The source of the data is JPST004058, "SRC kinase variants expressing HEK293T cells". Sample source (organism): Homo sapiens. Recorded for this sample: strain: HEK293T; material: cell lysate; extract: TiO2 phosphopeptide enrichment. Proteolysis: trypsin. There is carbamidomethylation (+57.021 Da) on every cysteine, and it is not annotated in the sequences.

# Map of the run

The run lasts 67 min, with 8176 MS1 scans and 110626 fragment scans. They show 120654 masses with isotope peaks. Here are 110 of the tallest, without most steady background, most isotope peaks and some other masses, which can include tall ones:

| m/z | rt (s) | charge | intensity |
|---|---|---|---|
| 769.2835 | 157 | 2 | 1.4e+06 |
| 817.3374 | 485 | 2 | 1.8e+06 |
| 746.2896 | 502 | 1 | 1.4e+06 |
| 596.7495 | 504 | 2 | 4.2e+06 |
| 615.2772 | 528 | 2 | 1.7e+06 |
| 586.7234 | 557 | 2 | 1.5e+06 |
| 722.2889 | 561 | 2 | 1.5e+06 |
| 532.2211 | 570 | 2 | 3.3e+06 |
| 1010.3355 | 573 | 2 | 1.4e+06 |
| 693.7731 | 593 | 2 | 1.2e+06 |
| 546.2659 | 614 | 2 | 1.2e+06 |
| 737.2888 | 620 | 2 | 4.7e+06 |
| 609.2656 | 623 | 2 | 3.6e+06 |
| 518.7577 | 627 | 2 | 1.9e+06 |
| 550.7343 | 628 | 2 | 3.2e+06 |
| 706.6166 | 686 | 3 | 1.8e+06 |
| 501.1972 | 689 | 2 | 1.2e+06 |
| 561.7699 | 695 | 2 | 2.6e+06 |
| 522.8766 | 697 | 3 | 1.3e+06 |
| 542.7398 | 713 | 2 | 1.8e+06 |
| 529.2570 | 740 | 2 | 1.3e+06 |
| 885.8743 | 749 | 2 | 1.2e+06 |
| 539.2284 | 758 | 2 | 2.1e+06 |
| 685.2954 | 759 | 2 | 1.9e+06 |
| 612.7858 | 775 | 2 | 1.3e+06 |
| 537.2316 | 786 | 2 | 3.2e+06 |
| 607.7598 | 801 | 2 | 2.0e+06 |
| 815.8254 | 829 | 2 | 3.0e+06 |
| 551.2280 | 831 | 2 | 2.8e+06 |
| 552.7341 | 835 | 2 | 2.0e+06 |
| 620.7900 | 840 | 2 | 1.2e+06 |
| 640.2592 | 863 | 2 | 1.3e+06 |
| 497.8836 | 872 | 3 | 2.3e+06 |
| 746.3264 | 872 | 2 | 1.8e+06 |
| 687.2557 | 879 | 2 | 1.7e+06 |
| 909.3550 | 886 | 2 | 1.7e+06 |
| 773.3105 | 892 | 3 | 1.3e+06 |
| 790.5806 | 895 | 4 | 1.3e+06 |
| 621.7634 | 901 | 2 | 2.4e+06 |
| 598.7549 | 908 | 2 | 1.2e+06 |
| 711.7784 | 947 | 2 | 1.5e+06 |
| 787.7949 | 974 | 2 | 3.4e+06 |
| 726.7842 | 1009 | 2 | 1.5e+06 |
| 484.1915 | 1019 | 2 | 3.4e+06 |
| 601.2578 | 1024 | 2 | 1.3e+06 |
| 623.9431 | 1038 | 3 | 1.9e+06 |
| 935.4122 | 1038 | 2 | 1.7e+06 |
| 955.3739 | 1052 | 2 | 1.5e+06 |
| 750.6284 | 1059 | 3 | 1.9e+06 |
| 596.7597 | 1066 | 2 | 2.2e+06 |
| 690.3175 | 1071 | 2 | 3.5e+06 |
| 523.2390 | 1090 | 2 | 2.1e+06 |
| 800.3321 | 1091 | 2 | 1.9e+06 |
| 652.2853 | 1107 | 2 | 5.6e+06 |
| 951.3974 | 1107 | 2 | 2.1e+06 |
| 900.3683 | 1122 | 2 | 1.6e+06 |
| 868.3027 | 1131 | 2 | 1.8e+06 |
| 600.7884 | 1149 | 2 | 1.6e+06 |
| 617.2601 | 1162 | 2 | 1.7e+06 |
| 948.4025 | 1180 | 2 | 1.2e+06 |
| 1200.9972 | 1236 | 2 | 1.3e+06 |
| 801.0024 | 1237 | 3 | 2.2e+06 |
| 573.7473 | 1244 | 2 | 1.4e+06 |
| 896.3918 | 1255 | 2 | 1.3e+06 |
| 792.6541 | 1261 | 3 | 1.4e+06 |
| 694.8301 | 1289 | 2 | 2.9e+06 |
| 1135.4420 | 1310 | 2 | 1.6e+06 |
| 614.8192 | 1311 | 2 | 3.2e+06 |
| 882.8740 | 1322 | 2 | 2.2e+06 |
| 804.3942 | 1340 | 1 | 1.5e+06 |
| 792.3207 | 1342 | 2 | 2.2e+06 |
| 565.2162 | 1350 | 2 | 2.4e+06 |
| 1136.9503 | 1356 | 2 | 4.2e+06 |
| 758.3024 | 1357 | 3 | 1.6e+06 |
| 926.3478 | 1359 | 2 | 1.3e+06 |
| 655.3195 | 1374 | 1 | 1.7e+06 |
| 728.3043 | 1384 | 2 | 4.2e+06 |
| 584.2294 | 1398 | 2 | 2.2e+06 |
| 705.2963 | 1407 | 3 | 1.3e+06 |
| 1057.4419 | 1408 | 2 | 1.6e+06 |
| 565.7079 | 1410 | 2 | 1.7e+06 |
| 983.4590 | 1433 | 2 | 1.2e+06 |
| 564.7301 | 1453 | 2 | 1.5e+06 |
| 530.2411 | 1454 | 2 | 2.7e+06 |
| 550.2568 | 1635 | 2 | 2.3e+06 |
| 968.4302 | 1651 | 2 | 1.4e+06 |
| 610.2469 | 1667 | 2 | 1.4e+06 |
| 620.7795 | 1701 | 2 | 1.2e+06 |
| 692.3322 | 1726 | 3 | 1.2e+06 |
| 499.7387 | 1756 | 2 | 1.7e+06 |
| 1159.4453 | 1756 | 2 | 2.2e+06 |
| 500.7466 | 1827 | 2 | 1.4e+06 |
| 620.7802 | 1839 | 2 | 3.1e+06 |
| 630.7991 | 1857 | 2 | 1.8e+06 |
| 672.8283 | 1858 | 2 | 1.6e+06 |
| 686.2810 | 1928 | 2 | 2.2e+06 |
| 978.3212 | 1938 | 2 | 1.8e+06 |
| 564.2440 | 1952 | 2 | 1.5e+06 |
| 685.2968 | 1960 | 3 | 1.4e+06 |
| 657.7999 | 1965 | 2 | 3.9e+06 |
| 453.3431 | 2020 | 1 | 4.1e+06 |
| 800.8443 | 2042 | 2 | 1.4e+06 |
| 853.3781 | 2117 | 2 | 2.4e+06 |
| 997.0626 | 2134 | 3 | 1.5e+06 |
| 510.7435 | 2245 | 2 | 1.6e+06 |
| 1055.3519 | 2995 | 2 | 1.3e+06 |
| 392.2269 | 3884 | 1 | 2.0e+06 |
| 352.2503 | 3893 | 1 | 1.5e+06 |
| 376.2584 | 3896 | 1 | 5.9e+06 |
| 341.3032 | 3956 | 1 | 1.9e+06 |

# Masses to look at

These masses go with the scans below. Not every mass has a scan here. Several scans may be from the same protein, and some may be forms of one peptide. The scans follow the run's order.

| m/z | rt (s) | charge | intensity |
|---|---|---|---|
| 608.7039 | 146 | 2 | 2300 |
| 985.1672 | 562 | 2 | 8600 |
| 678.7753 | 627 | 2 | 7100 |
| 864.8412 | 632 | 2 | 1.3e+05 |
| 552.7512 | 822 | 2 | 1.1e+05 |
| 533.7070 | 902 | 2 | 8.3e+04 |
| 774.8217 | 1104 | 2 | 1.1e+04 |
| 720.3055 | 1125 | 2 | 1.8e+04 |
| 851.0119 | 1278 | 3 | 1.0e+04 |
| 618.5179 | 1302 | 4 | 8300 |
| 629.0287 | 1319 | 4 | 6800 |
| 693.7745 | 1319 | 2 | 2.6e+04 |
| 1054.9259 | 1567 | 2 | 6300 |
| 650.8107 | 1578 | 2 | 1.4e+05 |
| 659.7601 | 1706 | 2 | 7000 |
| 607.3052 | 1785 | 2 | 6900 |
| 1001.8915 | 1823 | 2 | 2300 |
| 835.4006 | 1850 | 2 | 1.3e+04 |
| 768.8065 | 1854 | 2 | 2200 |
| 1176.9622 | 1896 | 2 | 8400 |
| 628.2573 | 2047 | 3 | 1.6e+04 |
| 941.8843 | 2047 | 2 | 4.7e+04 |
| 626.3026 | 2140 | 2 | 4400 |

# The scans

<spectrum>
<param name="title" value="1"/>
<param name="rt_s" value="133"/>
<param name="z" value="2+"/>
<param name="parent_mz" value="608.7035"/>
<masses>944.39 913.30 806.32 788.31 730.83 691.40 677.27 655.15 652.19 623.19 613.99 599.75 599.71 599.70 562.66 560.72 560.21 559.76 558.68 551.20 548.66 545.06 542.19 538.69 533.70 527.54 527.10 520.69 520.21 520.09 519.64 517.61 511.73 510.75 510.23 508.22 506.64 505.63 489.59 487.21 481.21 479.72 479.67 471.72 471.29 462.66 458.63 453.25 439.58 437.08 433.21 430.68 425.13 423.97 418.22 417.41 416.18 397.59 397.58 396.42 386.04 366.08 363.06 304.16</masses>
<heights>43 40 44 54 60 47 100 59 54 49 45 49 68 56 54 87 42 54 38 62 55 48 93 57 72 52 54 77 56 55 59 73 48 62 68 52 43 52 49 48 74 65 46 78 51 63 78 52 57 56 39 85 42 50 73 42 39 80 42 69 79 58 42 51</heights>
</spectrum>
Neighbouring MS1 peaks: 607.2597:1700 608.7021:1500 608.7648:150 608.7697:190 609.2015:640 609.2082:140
Assignments:
m/z 304.16: y2 +ER
m/z 433.21: y3 +E
m/z 677.27: y5 +DE
m/z 806.32: y6 +E
m/z 655.15: b5
m/z 416.18: y3-NH3
m/z 788.31: y6-H2O
m/z 599.70: precursor-H2O++
Plausible peptides:
- QDS[Phospho]EDEEER, 0.90
Protein: Polycomb group RING finger protein 6 (PCGF6, Q9BYE7)

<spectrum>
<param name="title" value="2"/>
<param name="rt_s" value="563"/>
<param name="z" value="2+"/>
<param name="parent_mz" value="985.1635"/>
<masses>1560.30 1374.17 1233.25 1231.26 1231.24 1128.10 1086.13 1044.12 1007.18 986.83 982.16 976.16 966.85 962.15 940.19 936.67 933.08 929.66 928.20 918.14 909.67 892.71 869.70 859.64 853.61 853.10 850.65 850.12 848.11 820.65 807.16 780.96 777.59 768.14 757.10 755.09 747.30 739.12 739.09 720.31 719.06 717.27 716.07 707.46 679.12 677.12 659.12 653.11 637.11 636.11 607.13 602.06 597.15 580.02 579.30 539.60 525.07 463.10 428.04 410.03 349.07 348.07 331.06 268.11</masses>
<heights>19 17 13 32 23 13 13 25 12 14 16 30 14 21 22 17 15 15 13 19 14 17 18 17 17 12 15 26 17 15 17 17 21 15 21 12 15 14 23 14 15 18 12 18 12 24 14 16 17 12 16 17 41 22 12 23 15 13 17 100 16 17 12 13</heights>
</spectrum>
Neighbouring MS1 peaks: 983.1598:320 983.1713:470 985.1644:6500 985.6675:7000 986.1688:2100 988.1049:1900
Assignments: none made
Plausible peptides: no confident match

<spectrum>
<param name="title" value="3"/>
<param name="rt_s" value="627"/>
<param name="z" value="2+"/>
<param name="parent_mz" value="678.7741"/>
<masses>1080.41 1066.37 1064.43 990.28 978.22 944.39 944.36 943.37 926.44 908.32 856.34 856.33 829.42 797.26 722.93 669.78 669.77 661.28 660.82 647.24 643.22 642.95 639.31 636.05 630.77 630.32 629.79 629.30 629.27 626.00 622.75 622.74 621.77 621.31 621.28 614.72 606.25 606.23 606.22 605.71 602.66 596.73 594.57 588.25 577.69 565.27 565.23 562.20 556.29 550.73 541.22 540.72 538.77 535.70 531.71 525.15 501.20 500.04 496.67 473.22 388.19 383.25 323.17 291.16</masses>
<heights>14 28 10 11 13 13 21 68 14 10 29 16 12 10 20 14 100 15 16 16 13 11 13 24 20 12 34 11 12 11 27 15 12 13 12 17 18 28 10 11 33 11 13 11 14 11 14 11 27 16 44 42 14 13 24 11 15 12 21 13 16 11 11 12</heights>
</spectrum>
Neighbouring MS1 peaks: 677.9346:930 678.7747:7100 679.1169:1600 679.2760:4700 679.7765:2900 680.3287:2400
Assignments:
m/z 291.16: y3 +GSK
m/z 556.29: y6 +GAH
m/z 856.34: y8 +GY[Phospho]
m/z 943.37: y9 +S
m/z 1080.41: y10 +H
m/z 540.72: y10++
m/z 501.20: b4
m/z 1066.37: b9
m/z 562.20: b10++ +G
m/z 605.71: b11++ +S
m/z 531.71: y10-H2O++
m/z 629.79: precursor-H3PO4++
m/z 669.77: precursor-H2O++
Plausible peptides:
- [Acetyl]-AYHSGY[Phospho]GAHGSK, 0.99
Protein: Protein YIF1A (YIF1A, O95070)

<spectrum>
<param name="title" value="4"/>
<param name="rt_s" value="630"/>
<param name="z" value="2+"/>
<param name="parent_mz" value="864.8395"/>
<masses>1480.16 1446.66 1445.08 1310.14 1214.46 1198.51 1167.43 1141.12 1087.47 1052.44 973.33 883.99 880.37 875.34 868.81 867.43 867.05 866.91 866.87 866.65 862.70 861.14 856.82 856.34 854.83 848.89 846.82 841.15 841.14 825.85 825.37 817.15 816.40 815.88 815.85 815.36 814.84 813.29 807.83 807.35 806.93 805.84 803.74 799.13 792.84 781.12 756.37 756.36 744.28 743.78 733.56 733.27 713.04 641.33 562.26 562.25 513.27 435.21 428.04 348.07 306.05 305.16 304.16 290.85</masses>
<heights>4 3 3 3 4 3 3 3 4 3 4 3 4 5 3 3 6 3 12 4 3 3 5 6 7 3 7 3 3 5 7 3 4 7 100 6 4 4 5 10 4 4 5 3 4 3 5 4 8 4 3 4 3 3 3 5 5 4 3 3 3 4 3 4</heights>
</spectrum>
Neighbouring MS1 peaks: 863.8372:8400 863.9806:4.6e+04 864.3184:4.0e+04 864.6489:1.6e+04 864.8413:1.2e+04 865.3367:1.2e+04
Assignments:
m/z 304.16: y2 +ER
m/z 562.25: y4 +EE
m/z 973.33: y7 +S[Phospho]ED
m/z 743.78: y12++
m/z 513.27: b5
m/z 641.33: b6 +Q
m/z 756.36: b7 +D
m/z 1167.43: b10 +S[Phospho]ED
m/z 875.34: y7-H3PO4
m/z 1198.51: b11-H3PO4
m/z 815.85: precursor-H3PO4++
m/z 856.34: precursor-NH3++
Plausible peptides:
- LEGGRQDS[Phospho]EDEEER, 0.99
Protein: Polycomb group RING finger protein 6 (PCGF6, Q9BYE7)

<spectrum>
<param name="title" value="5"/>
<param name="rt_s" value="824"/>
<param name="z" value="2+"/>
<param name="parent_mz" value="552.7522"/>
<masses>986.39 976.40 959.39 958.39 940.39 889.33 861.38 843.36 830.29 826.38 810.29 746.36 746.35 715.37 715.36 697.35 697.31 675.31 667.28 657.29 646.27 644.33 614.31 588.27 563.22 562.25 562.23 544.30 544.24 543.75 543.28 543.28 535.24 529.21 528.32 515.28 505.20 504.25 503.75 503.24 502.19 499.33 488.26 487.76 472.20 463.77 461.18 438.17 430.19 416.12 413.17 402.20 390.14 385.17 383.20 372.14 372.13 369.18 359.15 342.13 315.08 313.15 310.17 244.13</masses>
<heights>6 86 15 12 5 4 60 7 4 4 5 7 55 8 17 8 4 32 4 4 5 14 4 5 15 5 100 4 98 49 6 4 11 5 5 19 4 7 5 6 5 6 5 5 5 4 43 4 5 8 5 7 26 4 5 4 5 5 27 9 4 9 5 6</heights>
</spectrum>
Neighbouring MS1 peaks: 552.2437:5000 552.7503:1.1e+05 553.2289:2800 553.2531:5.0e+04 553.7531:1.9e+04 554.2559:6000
Assignments:
m/z 390.14: y2 +Y[Phospho]K
m/z 461.18: y3 +A
m/z 562.23: y4 +T
m/z 675.31: y5 +I
m/z 746.35: y6 +A
m/z 861.38: y7 +D
m/z 976.40: y8 +D
m/z 244.13: b2 +KD
m/z 359.15: b3 +D
m/z 430.19: b4 +A
m/z 543.28: b5 +I
m/z 644.33: b6 +T
m/z 715.37: b7 +A
m/z 958.39: b8 +Y[Phospho]
m/z 372.13: y2-H2O
m/z 657.29: y5-H2O
m/z 843.36: y7-H2O
m/z 342.13: b3-NH3
m/z 413.17: b4-NH3
m/z 697.35: b7-H2O
m/z 940.39: b8-H2O
m/z 402.20: a4
m/z 515.28: a5
m/z 543.75: precursor-H2O++
m/z 544.24: precursor-NH3++
m/z 416.12: int. TAY[Phospho]
m/z 529.21: int. ITAY[Phospho]
Plausible peptides:
- KDDAITAY[Phospho]K, 0.99
Protein: Isoform 2 of Polymerase delta-interacting protein 3 (POLDIP3, Q9BY77-2) (or a close relative)

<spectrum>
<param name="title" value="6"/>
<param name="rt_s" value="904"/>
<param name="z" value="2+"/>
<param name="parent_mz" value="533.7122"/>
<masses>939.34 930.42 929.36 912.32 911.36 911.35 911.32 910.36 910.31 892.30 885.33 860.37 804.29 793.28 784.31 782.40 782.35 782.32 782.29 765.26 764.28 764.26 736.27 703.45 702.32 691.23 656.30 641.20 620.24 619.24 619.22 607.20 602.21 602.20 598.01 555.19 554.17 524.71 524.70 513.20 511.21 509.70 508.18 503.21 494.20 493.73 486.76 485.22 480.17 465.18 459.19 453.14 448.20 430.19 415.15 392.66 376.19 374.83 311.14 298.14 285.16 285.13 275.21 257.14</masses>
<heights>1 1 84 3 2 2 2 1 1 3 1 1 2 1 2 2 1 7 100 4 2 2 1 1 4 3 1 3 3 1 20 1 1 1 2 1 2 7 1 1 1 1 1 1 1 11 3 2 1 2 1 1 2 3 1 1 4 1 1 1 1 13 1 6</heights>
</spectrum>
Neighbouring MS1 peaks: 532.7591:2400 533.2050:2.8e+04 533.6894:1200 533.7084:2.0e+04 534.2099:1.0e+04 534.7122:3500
Assignments:
m/z 376.19: y3 +SNR
m/z 619.22: y4 +Y[Phospho]
m/z 782.29: y5 +Y
m/z 929.36: y6 +F
m/z 465.18: y6++
m/z 285.13: b2 +HF
m/z 448.20: b3 +Y
m/z 691.23: b4 +Y[Phospho]
m/z 892.30: b6 +SN
m/z 602.20: y4-NH3
m/z 764.28: y5-H2O
m/z 765.26: y5-NH3
m/z 911.35: y6-H2O
m/z 912.32: y6-NH3
m/z 430.19: b3-H2O
m/z 257.14: a2
m/z 524.71: precursor-H2O++
m/z 311.14: int. FY
m/z 554.17: int. FYY[Phospho]
m/z 641.20: int. FYY[Phospho]S
Plausible peptides:
- HFYY[Phospho]SNR, 0.99
Protein: Polycomb group RING finger protein 6 (PCGF6, Q9BYE7)

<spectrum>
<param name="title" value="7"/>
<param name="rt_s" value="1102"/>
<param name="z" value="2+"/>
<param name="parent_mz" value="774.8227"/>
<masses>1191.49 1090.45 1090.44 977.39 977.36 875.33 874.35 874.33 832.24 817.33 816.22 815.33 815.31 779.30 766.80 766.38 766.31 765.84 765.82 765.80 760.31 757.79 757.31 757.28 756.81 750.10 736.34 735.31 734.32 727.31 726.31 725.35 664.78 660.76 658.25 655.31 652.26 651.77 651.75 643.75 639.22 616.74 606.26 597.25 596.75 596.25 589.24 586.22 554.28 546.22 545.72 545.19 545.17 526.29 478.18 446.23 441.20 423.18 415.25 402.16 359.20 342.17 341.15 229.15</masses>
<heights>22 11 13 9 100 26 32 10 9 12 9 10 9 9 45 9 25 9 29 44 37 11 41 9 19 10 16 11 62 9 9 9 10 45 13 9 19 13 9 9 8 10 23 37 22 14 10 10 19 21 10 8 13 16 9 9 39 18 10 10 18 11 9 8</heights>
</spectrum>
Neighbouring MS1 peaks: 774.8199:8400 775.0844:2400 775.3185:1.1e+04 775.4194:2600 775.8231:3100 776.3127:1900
Assignments:
m/z 446.23: y4
m/z 606.26: y5 +C
m/z 734.32: y6 +Q
m/z 977.36: y7 +Y[Phospho]
m/z 1090.44: y8 +L
m/z 545.72: y8++
m/z 1191.49: y9 +T
m/z 596.25: y9++
m/z 660.76: y10++ +E
m/z 815.33: b6
m/z 589.24: y5-NH3
m/z 651.77: y10-H2O++
m/z 652.26: y10-NH3++
m/z 441.20: b4-H2O
m/z 554.28: b5-H2O
m/z 765.82: precursor-H2O++
m/z 766.31: precursor-NH3++
Plausible peptides:
- EVETLY[Phospho]QCQGNK, 0.99
Protein: MAP kinase-interacting serine/threonine-protein kinase 1 (MKNK1, Q9BUB5)

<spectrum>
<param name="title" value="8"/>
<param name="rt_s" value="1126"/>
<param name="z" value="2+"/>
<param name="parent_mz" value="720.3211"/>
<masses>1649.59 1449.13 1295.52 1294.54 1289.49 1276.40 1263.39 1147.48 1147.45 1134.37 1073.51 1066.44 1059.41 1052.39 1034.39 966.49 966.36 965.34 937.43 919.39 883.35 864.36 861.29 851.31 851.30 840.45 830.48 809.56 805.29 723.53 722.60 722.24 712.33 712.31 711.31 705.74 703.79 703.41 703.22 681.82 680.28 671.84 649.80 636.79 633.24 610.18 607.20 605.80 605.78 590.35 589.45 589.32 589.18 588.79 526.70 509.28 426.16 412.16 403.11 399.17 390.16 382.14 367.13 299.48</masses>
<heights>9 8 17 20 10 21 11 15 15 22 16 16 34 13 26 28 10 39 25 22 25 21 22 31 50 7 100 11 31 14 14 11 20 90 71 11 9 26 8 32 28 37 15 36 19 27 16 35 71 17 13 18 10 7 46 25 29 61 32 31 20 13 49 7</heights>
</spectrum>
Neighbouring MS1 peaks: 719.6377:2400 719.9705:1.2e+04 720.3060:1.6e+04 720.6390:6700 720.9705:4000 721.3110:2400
Assignments:
m/z 589.32: y5
m/z 830.48: y7 +QI
m/z 1073.51: y8 +Y[Phospho]
m/z 605.78: y9++ +H
m/z 367.13: b3 +DNH
m/z 851.30: b6 +Y[Phospho]QI
m/z 426.16: b6++
m/z 965.34: b7 +N
m/z 1052.39: b8 +S
m/z 526.70: b8++
m/z 1034.39: b8-H2O
m/z 1147.45: b9-H2O
m/z 711.31: precursor-H2O++
Plausible peptides:
- DNHY[Phospho]QINSIQK, 0.99
Protein: Zinc finger and BTB domain-containing protein 1 (ZBTB1, Q9Y2K1)

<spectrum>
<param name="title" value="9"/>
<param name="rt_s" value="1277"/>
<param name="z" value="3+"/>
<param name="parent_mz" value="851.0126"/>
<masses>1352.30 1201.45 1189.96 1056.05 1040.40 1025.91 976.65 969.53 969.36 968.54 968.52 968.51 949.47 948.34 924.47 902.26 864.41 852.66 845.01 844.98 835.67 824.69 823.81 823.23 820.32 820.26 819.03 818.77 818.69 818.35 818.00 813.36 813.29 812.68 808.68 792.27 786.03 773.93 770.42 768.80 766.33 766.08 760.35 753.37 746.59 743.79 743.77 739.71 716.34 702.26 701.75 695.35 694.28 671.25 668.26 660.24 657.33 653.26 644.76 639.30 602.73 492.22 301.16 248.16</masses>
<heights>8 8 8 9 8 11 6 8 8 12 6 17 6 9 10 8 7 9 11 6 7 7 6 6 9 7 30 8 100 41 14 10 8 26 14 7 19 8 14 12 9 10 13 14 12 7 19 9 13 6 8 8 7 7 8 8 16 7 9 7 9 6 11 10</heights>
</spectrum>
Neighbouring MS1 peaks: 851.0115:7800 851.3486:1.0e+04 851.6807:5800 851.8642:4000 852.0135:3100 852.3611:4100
Assignments:
m/z 657.33: y6
m/z 770.42: y7 +L
m/z 968.52: y9 +PT
m/z 639.30: y11++ +QT[Phospho]
m/z 716.34: y13++ +PG
m/z 766.33: y20+++
m/z 701.75: b12++
m/z 792.27: b13++ +T[Phospho]
m/z 1040.40: b18++
m/z 818.35: precursor-H3PO4+++
m/z 845.01: precursor-H2O+++
m/z 818.69: precursor-H3PO4+++ 13C
Plausible peptides:
- SS[Phospho]PVNNHHS[Phospho]PGQT[Phospho]PTLGQPEAR, 0.50
- S[Phospho]SPVNNHHS[Phospho]PGQT[Phospho]PTLGQPEAR, 0.15
- S[Phospho]S[Phospho]PVNNHHSPGQT[Phospho]PTLGQPEAR, 0.05
- something else, 0.30
Protein: Centrosomal protein of 170 kDa (CEP170, Q5SW79) (or a close relative), if the peptide is right

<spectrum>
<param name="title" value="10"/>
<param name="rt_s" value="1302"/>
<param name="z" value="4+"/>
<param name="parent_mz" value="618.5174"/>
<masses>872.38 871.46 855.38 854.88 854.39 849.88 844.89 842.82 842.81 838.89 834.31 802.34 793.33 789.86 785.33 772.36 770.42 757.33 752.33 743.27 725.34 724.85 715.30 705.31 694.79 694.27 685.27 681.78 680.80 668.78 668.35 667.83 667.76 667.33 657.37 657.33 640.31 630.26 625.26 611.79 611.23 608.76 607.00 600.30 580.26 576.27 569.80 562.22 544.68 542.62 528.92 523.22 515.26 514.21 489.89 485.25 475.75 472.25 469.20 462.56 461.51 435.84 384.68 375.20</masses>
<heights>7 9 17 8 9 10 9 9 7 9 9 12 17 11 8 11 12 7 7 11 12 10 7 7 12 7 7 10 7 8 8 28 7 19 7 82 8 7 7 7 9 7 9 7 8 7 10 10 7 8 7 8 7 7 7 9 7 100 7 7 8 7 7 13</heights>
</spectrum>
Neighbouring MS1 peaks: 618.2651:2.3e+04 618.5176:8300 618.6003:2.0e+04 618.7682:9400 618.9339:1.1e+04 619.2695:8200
Assignments:
m/z 375.20: y3 +EAR
m/z 472.25: y4 +P
m/z 600.30: y5 +Q
m/z 657.33: y6 +G
m/z 770.42: y7 +L
m/z 871.46: y8 +T
m/z 640.31: y6-NH3
m/z 475.75: y9-H2O++
m/z 855.38: b8-H2O
m/z 743.27: b13-H2O++
m/z 802.34: b15-H3PO4++
m/z 842.81: b15-NH3++
Plausible peptides:
- SSPVNNHHS[Phospho]PGQT[Phospho]PTLGQPEAR, 0.25
- SS[Phospho]PVNNHHS[Phospho]PGQTPTLGQPEAR, 0.25
- SS[Phospho]PVNNHHSPGQT[Phospho]PTLGQPEAR, 0.15
- S[Phospho]SPVNNHHS[Phospho]PGQTPTLGQPEAR, 0.10
- something else, 0.25
Protein: Centrosomal protein of 170 kDa (CEP170, Q5SW79) (or a close relative), if the peptide is right

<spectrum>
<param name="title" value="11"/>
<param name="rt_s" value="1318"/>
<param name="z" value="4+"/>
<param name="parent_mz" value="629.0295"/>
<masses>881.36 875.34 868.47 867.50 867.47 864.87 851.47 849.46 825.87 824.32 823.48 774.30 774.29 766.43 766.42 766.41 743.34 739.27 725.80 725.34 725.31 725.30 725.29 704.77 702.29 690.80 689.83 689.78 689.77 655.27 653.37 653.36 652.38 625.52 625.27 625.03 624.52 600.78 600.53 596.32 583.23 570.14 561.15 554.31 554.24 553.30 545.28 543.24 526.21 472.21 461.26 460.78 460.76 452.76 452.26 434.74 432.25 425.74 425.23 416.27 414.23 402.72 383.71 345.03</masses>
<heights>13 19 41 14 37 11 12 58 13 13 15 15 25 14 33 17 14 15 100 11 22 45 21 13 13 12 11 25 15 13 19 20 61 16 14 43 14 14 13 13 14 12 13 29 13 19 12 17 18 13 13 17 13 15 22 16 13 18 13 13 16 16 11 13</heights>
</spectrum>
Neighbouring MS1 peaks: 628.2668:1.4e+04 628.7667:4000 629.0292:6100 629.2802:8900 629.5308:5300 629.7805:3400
Assignments:
m/z 432.25: y3 +REK
m/z 554.24: y9++
m/z 655.27: y11++ +SD
m/z 774.29: y13++ +AS[Phospho]
m/z 583.23: y15+++ +TV
m/z 553.30: b5
m/z 652.38: b6 +V
m/z 766.42: b7 +N
m/z 383.71: b7++
m/z 867.47: b8 +T
m/z 689.78: y12-H3PO4++
m/z 725.30: y13-H3PO4++
m/z 849.46: b8-H2O
m/z 425.23: b8-H2O++
m/z 624.52: precursor-H2O++++
m/z 414.23: int. VNTV
m/z 868.47: b8 13C
Plausible peptides:
- AVRPEVNTVAS[Phospho]SDEVCDGDREK, 0.75
- AVRPEVNTVASS[Phospho]DEVCDGDREK, 0.15
Protein: Lysine-specific demethylase PHF2 (PHF2, O75151)

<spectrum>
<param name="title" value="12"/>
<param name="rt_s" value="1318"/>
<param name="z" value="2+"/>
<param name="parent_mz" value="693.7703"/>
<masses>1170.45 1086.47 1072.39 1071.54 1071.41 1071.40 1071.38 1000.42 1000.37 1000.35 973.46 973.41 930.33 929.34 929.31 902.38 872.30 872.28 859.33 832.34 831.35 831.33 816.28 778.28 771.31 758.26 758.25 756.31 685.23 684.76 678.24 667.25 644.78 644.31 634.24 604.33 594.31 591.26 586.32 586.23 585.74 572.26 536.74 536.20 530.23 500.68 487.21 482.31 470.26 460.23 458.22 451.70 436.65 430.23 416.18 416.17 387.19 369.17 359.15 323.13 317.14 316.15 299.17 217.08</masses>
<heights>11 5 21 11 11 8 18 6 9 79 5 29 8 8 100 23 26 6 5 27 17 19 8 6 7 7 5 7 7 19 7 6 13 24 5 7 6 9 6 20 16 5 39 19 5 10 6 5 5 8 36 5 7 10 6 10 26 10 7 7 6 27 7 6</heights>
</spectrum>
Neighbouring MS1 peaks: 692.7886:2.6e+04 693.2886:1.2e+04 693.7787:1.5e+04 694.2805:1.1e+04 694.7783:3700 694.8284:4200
Assignments:
m/z 591.26: y4
m/z 758.25: y5 +S[Phospho]
m/z 872.30: y7 +GG
m/z 436.65: y7++
m/z 929.31: y8 +G
m/z 1000.35: y9 +A
m/z 500.68: y9++
m/z 1071.38: y10 +A
m/z 536.20: y10++
m/z 1170.45: y11 +V
m/z 585.74: y11++
m/z 217.08: b2 +SE
m/z 316.15: b3 +V
m/z 387.19: b4 +A
m/z 458.22: b5 +A
m/z 572.26: b7 +GG
m/z 359.15: y6-H3PO4++
m/z 831.33: y8-H3PO4
m/z 416.17: y8-H3PO4++
m/z 902.38: y9-H3PO4
m/z 451.70: y9-H3PO4++
m/z 973.41: y10-H3PO4
m/z 487.21: y10-H3PO4++
m/z 536.74: y11-H3PO4++
m/z 369.17: b4-H2O
m/z 778.28: b9-H2O
m/z 644.78: precursor-H3PO4++
m/z 684.76: precursor-H2O++
m/z 299.17: int. VAAG
Plausible peptides:
- SEVAAGGGS[Phospho]WDDR, 0.99
Protein: Microtubule-associated protein 1S (MAP1S, Q66K74)

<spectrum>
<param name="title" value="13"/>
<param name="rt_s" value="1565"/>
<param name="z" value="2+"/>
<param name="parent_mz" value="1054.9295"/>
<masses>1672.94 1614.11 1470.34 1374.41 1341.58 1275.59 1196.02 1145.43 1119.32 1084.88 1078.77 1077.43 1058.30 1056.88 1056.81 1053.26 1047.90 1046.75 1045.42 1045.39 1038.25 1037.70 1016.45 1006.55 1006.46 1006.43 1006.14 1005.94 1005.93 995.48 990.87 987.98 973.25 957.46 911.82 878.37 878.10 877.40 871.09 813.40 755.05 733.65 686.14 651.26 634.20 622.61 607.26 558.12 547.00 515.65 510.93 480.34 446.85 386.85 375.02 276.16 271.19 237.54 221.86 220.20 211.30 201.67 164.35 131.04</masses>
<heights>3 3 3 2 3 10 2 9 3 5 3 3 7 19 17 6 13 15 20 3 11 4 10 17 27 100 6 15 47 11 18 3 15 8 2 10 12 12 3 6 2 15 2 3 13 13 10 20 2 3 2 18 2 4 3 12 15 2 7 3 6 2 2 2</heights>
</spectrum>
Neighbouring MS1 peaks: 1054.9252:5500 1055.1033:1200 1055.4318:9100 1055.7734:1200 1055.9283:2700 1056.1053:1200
Assignments:
m/z 276.16: y2 +TR
m/z 607.26: y5 +ESD
m/z 1145.43: y9
m/z 877.40: b7
m/z 911.82: y15-NH3++
m/z 995.48: b9-H3PO4
m/z 1005.94: precursor-H3PO4++
Plausible peptides:
- LRPIS[Phospho]DDSES[Phospho]IEESDTR, 0.55
- LRPIS[Phospho]DDSESIEES[Phospho]DTR, 0.15
- LRPISDDS[Phospho]ES[Phospho]IEESDTR, 0.15
- something else, 0.15
Protein: Centromere protein U (CENPU, Q71F23)

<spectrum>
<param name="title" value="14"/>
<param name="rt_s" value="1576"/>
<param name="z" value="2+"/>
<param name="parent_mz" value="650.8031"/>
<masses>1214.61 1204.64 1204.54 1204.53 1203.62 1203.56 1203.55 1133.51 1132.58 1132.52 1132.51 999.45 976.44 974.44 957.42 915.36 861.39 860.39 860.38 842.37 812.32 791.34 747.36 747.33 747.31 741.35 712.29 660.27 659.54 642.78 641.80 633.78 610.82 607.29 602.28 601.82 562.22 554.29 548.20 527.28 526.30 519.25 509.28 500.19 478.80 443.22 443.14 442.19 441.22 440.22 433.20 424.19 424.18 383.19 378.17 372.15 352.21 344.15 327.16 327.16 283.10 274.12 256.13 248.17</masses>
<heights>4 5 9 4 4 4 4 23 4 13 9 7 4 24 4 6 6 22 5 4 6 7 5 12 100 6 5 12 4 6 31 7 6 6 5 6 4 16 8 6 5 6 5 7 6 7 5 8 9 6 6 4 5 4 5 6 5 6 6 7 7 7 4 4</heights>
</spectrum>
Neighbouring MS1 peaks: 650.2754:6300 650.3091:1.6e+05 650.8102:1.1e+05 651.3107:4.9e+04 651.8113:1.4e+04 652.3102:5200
Assignments:
m/z 660.27: y4
m/z 747.31: y5 +S
m/z 860.39: y6 +I
m/z 974.44: y7 +N
m/z 1132.51: y9 +SA
m/z 1203.55: y10 +A
m/z 602.28: y10++
m/z 256.13: b3 +PAS
m/z 327.16: b4 +A
m/z 441.22: b5 +N
m/z 554.29: b6 +I
m/z 957.42: y7-NH3
m/z 424.18: b5-NH3
m/z 526.30: a6
m/z 601.82: precursor-H3PO4++
m/z 641.80: precursor-H2O++
Plausible peptides:
- PASANISLY[Phospho]ER, 0.99
Protein: Lysine-specific demethylase PHF2 (PHF2, O75151)

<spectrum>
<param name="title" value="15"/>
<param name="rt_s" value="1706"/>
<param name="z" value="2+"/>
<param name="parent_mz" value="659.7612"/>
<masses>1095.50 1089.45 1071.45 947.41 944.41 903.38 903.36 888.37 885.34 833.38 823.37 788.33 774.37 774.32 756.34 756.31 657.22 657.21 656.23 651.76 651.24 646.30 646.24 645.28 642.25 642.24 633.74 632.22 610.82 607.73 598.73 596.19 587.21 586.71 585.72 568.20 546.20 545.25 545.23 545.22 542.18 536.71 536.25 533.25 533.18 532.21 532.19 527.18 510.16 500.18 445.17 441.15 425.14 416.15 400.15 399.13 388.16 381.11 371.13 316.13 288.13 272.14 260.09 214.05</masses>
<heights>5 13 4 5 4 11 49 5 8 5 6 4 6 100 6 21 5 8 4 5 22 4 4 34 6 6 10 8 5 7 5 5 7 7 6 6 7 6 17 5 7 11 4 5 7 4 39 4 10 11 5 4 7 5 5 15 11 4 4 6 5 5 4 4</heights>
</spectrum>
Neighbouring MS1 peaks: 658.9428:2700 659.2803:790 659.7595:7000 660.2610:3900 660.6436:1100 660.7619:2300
Assignments:
m/z 532.19: y3 +Y[Phospho]NR
m/z 645.28: y4 +L
m/z 774.32: y5 +E
m/z 903.36: y6 +E
m/z 1089.45: y7 +W
m/z 545.22: y7++
m/z 416.15: b3 +DNW
m/z 272.14: y2-NH3
m/z 756.31: y5-H2O
m/z 885.34: y6-H2O
m/z 536.71: y7-NH3++
m/z 399.13: b3-NH3
m/z 527.18: b4-H2O
m/z 656.23: b5-H2O
m/z 657.21: b5-NH3
m/z 388.16: a3
m/z 651.24: precursor-NH3++
m/z 288.13: int. WE-CO
m/z 316.13: int. WE
m/z 445.17: int. WEE
Plausible peptides:
- DNWEELY[Phospho]NR, 0.99
Protein: Puromycin-sensitive aminopeptidase (NPEPPS, P55786)

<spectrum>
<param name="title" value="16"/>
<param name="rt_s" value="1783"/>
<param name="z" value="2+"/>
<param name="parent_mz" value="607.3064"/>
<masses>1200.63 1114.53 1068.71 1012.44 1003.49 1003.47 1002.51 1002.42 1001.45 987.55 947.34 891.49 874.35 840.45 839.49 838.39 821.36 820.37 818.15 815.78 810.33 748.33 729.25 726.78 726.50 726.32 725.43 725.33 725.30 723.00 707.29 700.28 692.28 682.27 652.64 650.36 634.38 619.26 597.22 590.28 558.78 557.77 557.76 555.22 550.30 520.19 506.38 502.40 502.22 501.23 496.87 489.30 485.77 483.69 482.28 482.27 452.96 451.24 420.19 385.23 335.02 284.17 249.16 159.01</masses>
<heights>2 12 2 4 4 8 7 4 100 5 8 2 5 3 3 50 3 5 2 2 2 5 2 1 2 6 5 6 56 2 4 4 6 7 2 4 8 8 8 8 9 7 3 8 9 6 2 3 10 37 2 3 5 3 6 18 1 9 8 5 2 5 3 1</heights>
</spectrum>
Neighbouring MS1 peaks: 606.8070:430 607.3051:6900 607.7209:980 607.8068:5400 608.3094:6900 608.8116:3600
Assignments:
m/z 284.17: y2 +HK
m/z 482.27: y4 +PT
m/z 725.30: y5 +Y[Phospho]
m/z 838.39: y6 +L
m/z 1001.45: y7 +Y
m/z 501.23: y7++
m/z 1114.53: y8 +L
m/z 557.77: y8++
m/z 489.30: b4
m/z 707.29: y5-H2O
m/z 820.37: y6-H2O
m/z 821.36: y6-NH3
m/z 520.19: int. YLY[Phospho]
m/z 555.22: int. LY[Phospho]PT
Plausible peptides:
- VLYLY[Phospho]PTHK, 0.99
Protein: Zinc finger CCCH-type with G patch domain-containing protein (ZGPAT, Q8N5A5)

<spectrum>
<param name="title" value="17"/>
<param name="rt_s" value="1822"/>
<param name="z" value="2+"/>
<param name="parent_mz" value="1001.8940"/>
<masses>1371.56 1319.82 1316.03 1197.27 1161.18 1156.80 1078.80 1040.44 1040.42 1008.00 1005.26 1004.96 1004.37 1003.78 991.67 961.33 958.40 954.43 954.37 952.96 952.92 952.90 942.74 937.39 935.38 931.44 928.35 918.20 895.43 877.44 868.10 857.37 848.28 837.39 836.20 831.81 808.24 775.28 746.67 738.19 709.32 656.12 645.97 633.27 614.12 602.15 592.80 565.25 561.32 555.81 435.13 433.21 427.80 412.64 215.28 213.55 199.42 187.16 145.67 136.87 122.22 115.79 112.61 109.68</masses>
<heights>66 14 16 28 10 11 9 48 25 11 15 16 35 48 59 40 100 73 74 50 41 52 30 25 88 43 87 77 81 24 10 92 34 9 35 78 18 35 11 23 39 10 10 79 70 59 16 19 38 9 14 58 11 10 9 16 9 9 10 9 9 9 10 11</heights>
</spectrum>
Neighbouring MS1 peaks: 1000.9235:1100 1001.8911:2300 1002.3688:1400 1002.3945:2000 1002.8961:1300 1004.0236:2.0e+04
Assignments:
m/z 709.32: y6
m/z 1040.42: y9 +SED
m/z 928.35: y16++
m/z 935.38: y8-H2O
m/z 952.90: precursor-H3PO4++
Plausible peptides:
- FPTDY[Phospho]ASTSEDEFGSNR, 0.85
- something else, 0.15
Protein: Centrosomal protein of 170 kDa (CEP170, Q5SW79)

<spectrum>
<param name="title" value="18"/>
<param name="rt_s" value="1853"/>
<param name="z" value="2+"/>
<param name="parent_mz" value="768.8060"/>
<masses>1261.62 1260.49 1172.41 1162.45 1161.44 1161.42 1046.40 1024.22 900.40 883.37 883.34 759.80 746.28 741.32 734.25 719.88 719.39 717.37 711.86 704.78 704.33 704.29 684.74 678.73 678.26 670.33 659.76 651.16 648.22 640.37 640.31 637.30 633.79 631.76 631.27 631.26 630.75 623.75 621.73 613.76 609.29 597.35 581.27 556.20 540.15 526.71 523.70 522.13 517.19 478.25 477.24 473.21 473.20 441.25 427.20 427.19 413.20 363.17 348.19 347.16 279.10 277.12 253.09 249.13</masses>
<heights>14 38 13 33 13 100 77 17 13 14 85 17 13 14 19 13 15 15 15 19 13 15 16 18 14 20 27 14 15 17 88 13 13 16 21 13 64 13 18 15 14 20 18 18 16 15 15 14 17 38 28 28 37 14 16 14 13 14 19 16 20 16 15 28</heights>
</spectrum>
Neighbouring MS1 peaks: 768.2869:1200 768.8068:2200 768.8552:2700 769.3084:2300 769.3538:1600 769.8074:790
Assignments:
m/z 477.24: y4
m/z 640.31: y5 +Y
m/z 883.34: y6 +Y[Phospho]
m/z 1046.40: y7 +Y
m/z 523.70: y7++
m/z 1161.42: y8 +D
m/z 1260.49: y9 +V
m/z 630.75: y9++
m/z 704.29: y10++ +F
m/z 621.73: y9-H2O++
m/z 473.21: b4-H2O
m/z 348.19: a3
m/z 759.80: precursor-H2O++
m/z 279.10: int. DY
Plausible peptides:
- EFVDYY[Phospho]YSTNR, 0.98
Protein: Lysine-specific demethylase PHF2 (PHF2, O75151)

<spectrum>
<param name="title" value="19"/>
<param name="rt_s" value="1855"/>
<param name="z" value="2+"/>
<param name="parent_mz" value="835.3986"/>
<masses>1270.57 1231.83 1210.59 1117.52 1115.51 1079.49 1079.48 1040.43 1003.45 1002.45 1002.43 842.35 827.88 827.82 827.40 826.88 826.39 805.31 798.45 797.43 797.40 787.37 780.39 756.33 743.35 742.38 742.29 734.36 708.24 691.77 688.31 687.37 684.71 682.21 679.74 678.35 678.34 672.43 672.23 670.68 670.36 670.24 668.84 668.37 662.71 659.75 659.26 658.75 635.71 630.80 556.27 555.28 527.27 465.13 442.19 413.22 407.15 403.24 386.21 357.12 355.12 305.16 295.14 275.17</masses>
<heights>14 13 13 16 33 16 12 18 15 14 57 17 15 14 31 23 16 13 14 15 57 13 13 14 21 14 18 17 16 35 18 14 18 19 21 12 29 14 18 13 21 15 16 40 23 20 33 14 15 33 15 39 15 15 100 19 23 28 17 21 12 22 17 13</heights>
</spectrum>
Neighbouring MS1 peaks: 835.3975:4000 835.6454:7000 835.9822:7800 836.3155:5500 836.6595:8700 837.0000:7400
Assignments:
m/z 275.17: y2 +QK
m/z 403.24: y3 +Q
m/z 1002.43: y7
m/z 1115.51: y8 +L
m/z 743.35: y11++ +QEL
m/z 442.19: b4
m/z 555.28: b5 +L
m/z 668.37: b6 +L
m/z 797.40: b7 +E
m/z 1040.43: b8 +Y[Phospho]
m/z 386.21: y3-NH3
m/z 1210.59: y9-H2O
m/z 295.14: b3-H2O
m/z 780.39: b7-NH3
m/z 826.39: precursor-H2O++
m/z 826.88: precursor-NH3++
Plausible peptides:
- PSQELLEY[Phospho]NIQQK, 0.99
Protein: A-kinase anchor protein 9 (AKAP9, Q99996)

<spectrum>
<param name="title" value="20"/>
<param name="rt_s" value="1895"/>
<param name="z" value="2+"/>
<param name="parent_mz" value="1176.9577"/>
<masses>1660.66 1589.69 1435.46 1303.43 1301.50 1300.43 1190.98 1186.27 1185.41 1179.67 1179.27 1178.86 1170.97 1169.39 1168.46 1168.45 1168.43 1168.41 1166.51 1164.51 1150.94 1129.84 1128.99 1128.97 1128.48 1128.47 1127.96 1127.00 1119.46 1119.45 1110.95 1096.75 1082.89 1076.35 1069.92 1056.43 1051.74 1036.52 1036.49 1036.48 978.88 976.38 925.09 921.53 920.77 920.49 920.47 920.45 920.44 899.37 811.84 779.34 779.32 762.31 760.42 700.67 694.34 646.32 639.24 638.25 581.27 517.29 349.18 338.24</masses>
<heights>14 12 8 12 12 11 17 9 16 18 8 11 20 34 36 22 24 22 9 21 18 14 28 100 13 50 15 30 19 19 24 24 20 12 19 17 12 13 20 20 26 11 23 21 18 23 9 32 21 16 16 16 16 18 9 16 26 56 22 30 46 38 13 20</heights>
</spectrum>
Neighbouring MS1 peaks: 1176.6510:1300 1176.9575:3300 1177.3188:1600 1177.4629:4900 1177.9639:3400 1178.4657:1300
Assignments:
m/z 581.27: y4
m/z 694.34: y5 +L
m/z 920.44: y7 +PE
m/z 1164.51: y9 +ED
m/z 779.32: b7
m/z 1589.69: y13-H3PO4
m/z 1300.43: b11-H2O
m/z 1127.96: precursor-H3PO4++
m/z 1168.45: precursor-NH3++
Plausible peptides:
- ENSGDYIS[Phospho]ENEDPELQDYR, 0.90
Protein: A-kinase anchor protein 9 (AKAP9, Q99996)

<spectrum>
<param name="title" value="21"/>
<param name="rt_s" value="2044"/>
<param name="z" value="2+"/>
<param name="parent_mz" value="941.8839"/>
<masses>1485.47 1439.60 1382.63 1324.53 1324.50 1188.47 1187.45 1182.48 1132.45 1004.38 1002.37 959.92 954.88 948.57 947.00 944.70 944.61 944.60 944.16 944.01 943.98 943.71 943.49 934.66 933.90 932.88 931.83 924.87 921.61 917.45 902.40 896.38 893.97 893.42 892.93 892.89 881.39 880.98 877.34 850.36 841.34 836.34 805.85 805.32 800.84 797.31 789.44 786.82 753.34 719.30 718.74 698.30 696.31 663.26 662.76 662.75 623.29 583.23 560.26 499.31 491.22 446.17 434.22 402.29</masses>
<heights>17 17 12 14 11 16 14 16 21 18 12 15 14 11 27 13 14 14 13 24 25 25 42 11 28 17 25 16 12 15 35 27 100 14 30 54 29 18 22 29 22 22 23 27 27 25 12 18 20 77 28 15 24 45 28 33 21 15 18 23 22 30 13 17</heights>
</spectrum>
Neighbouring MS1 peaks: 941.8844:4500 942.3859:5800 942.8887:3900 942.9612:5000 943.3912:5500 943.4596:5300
Assignments:
m/z 1002.37: y6
m/z 1187.45: y8 +GQ
m/z 1324.50: y9 +H
m/z 662.76: y9++
m/z 719.30: y10++ +I
m/z 805.32: y12++ +GD
m/z 446.17: b4
m/z 696.31: b6 +IH
m/z 753.34: b7 +G
m/z 881.39: b8 +Q
m/z 892.89: precursor-H3PO4++
m/z 932.88: precursor-H2O++
m/z 663.26: y9++ 13C
Plausible peptides:
- ICGDIHGQY[Phospho]Y[Phospho]DLLR, 0.90
Protein: Serine/threonine-protein phosphatase PP1-alpha catalytic subunit (PPP1CA, P62136) (or a close relative)

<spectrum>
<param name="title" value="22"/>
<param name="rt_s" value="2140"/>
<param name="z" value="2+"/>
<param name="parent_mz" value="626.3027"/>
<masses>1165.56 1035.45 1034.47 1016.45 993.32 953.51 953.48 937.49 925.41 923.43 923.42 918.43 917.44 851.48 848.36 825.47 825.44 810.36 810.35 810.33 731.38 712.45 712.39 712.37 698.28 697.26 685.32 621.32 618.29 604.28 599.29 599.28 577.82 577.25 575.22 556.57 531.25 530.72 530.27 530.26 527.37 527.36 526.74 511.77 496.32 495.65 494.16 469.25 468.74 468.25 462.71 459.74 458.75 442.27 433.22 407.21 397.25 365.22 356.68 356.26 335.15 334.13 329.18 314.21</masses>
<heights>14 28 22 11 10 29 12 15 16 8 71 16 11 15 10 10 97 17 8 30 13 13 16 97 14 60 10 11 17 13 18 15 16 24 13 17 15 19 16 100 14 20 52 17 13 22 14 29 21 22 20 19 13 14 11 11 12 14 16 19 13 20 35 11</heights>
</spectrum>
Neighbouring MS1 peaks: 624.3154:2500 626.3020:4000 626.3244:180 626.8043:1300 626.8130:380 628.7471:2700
Assignments:
m/z 530.26: y4
m/z 697.26: y5 +S[Phospho]
m/z 810.35: y6 +L
m/z 923.42: y7 +L
m/z 329.18: b3 +SLQ
m/z 442.27: b4 +L
m/z 599.28: y5-H3PO4
m/z 712.37: y6-H3PO4
m/z 356.68: y6-H3PO4++
m/z 825.44: y7-H3PO4
m/z 953.51: y8-H3PO4
m/z 1034.47: y8-NH3
Plausible peptides:
- SLQLLS[Phospho]PEER, 0.99
Protein: Adenylyltransferase and sulfurtransferase MOCS3 (MOCS3, O95396)

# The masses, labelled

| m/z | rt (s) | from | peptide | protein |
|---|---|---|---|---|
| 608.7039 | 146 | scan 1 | QDS[Phospho]EDEEER | PCGF6 |
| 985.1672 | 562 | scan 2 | unlabelled | - |
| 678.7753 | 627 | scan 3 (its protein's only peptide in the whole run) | [Acetyl]-AYHSGY[Phospho]GAHGSK | YIF1A (rests on one peptide) |
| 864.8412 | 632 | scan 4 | LEGGRQDS[Phospho]EDEEER | PCGF6 |
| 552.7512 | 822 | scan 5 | KDDAITAY[Phospho]K | POLDIP3 (or a close relative) |
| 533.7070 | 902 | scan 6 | HFYY[Phospho]SNR | PCGF6 |
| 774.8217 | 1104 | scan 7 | EVETLY[Phospho]QCQGNK | MKNK1 |
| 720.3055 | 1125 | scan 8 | DNHY[Phospho]QINSIQK | ZBTB1 |
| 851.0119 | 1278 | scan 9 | SS[Phospho]PVNNHHS[Phospho]PGQT[Phospho]PTLGQPEAR (only a guess) | CEP170 (or a close relative), if the peptide is right |
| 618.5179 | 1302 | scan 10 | SSPVNNHHS[Phospho]PGQT[Phospho]PTLGQPEAR (only a guess) | CEP170 (or a close relative), if the peptide is right |
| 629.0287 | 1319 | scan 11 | AVRPEVNTVAS[Phospho]SDEVCDGDREK (site uncertain) | PHF2 |
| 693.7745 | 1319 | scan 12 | SEVAAGGGS[Phospho]WDDR | MAP1S |
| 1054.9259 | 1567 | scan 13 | LRPIS[Phospho]DDSES[Phospho]IEESDTR (site uncertain) | CENPU |
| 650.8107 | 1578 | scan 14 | PASANISLY[Phospho]ER | PHF2 |
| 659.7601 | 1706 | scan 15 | DNWEELY[Phospho]NR | NPEPPS |
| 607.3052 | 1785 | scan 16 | VLYLY[Phospho]PTHK | ZGPAT |
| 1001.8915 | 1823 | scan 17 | FPTDY[Phospho]ASTSEDEFGSNR | CEP170 |
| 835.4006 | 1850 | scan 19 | PSQELLEY[Phospho]NIQQK | AKAP9 |
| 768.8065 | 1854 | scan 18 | EFVDYY[Phospho]YSTNR | PHF2 |
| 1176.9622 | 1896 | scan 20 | ENSGDYIS[Phospho]ENEDPELQDYR | AKAP9 |
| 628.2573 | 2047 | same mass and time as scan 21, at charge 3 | ICGDIHGQY[Phospho]Y[Phospho]DLLR | PPP1CA (or a close relative) |
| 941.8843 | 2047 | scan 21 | ICGDIHGQY[Phospho]Y[Phospho]DLLR | PPP1CA (or a close relative) |
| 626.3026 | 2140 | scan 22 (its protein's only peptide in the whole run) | SLQLLS[Phospho]PEER | MOCS3 (rests on one peptide) |

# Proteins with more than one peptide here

- Scans 1, 4 and 6: 3 peptides of Polycomb group RING finger protein 6 (PCGF6, Q9BYE7). These scans cover residues 108-121 and 162-168 of its 350 residues.
- Scans 11, 14 and 18: 3 peptides of Lysine-specific demethylase PHF2 (PHF2, O75151). These scans cover residues 176-186, 273-283 and 448-469 of its 1096 residues.
- Scans 19 and 20: 2 peptides of A-kinase anchor protein 9 (AKAP9, Q99996). These scans cover residues 1228-1246 and 3117-3129 of its 3907 residues.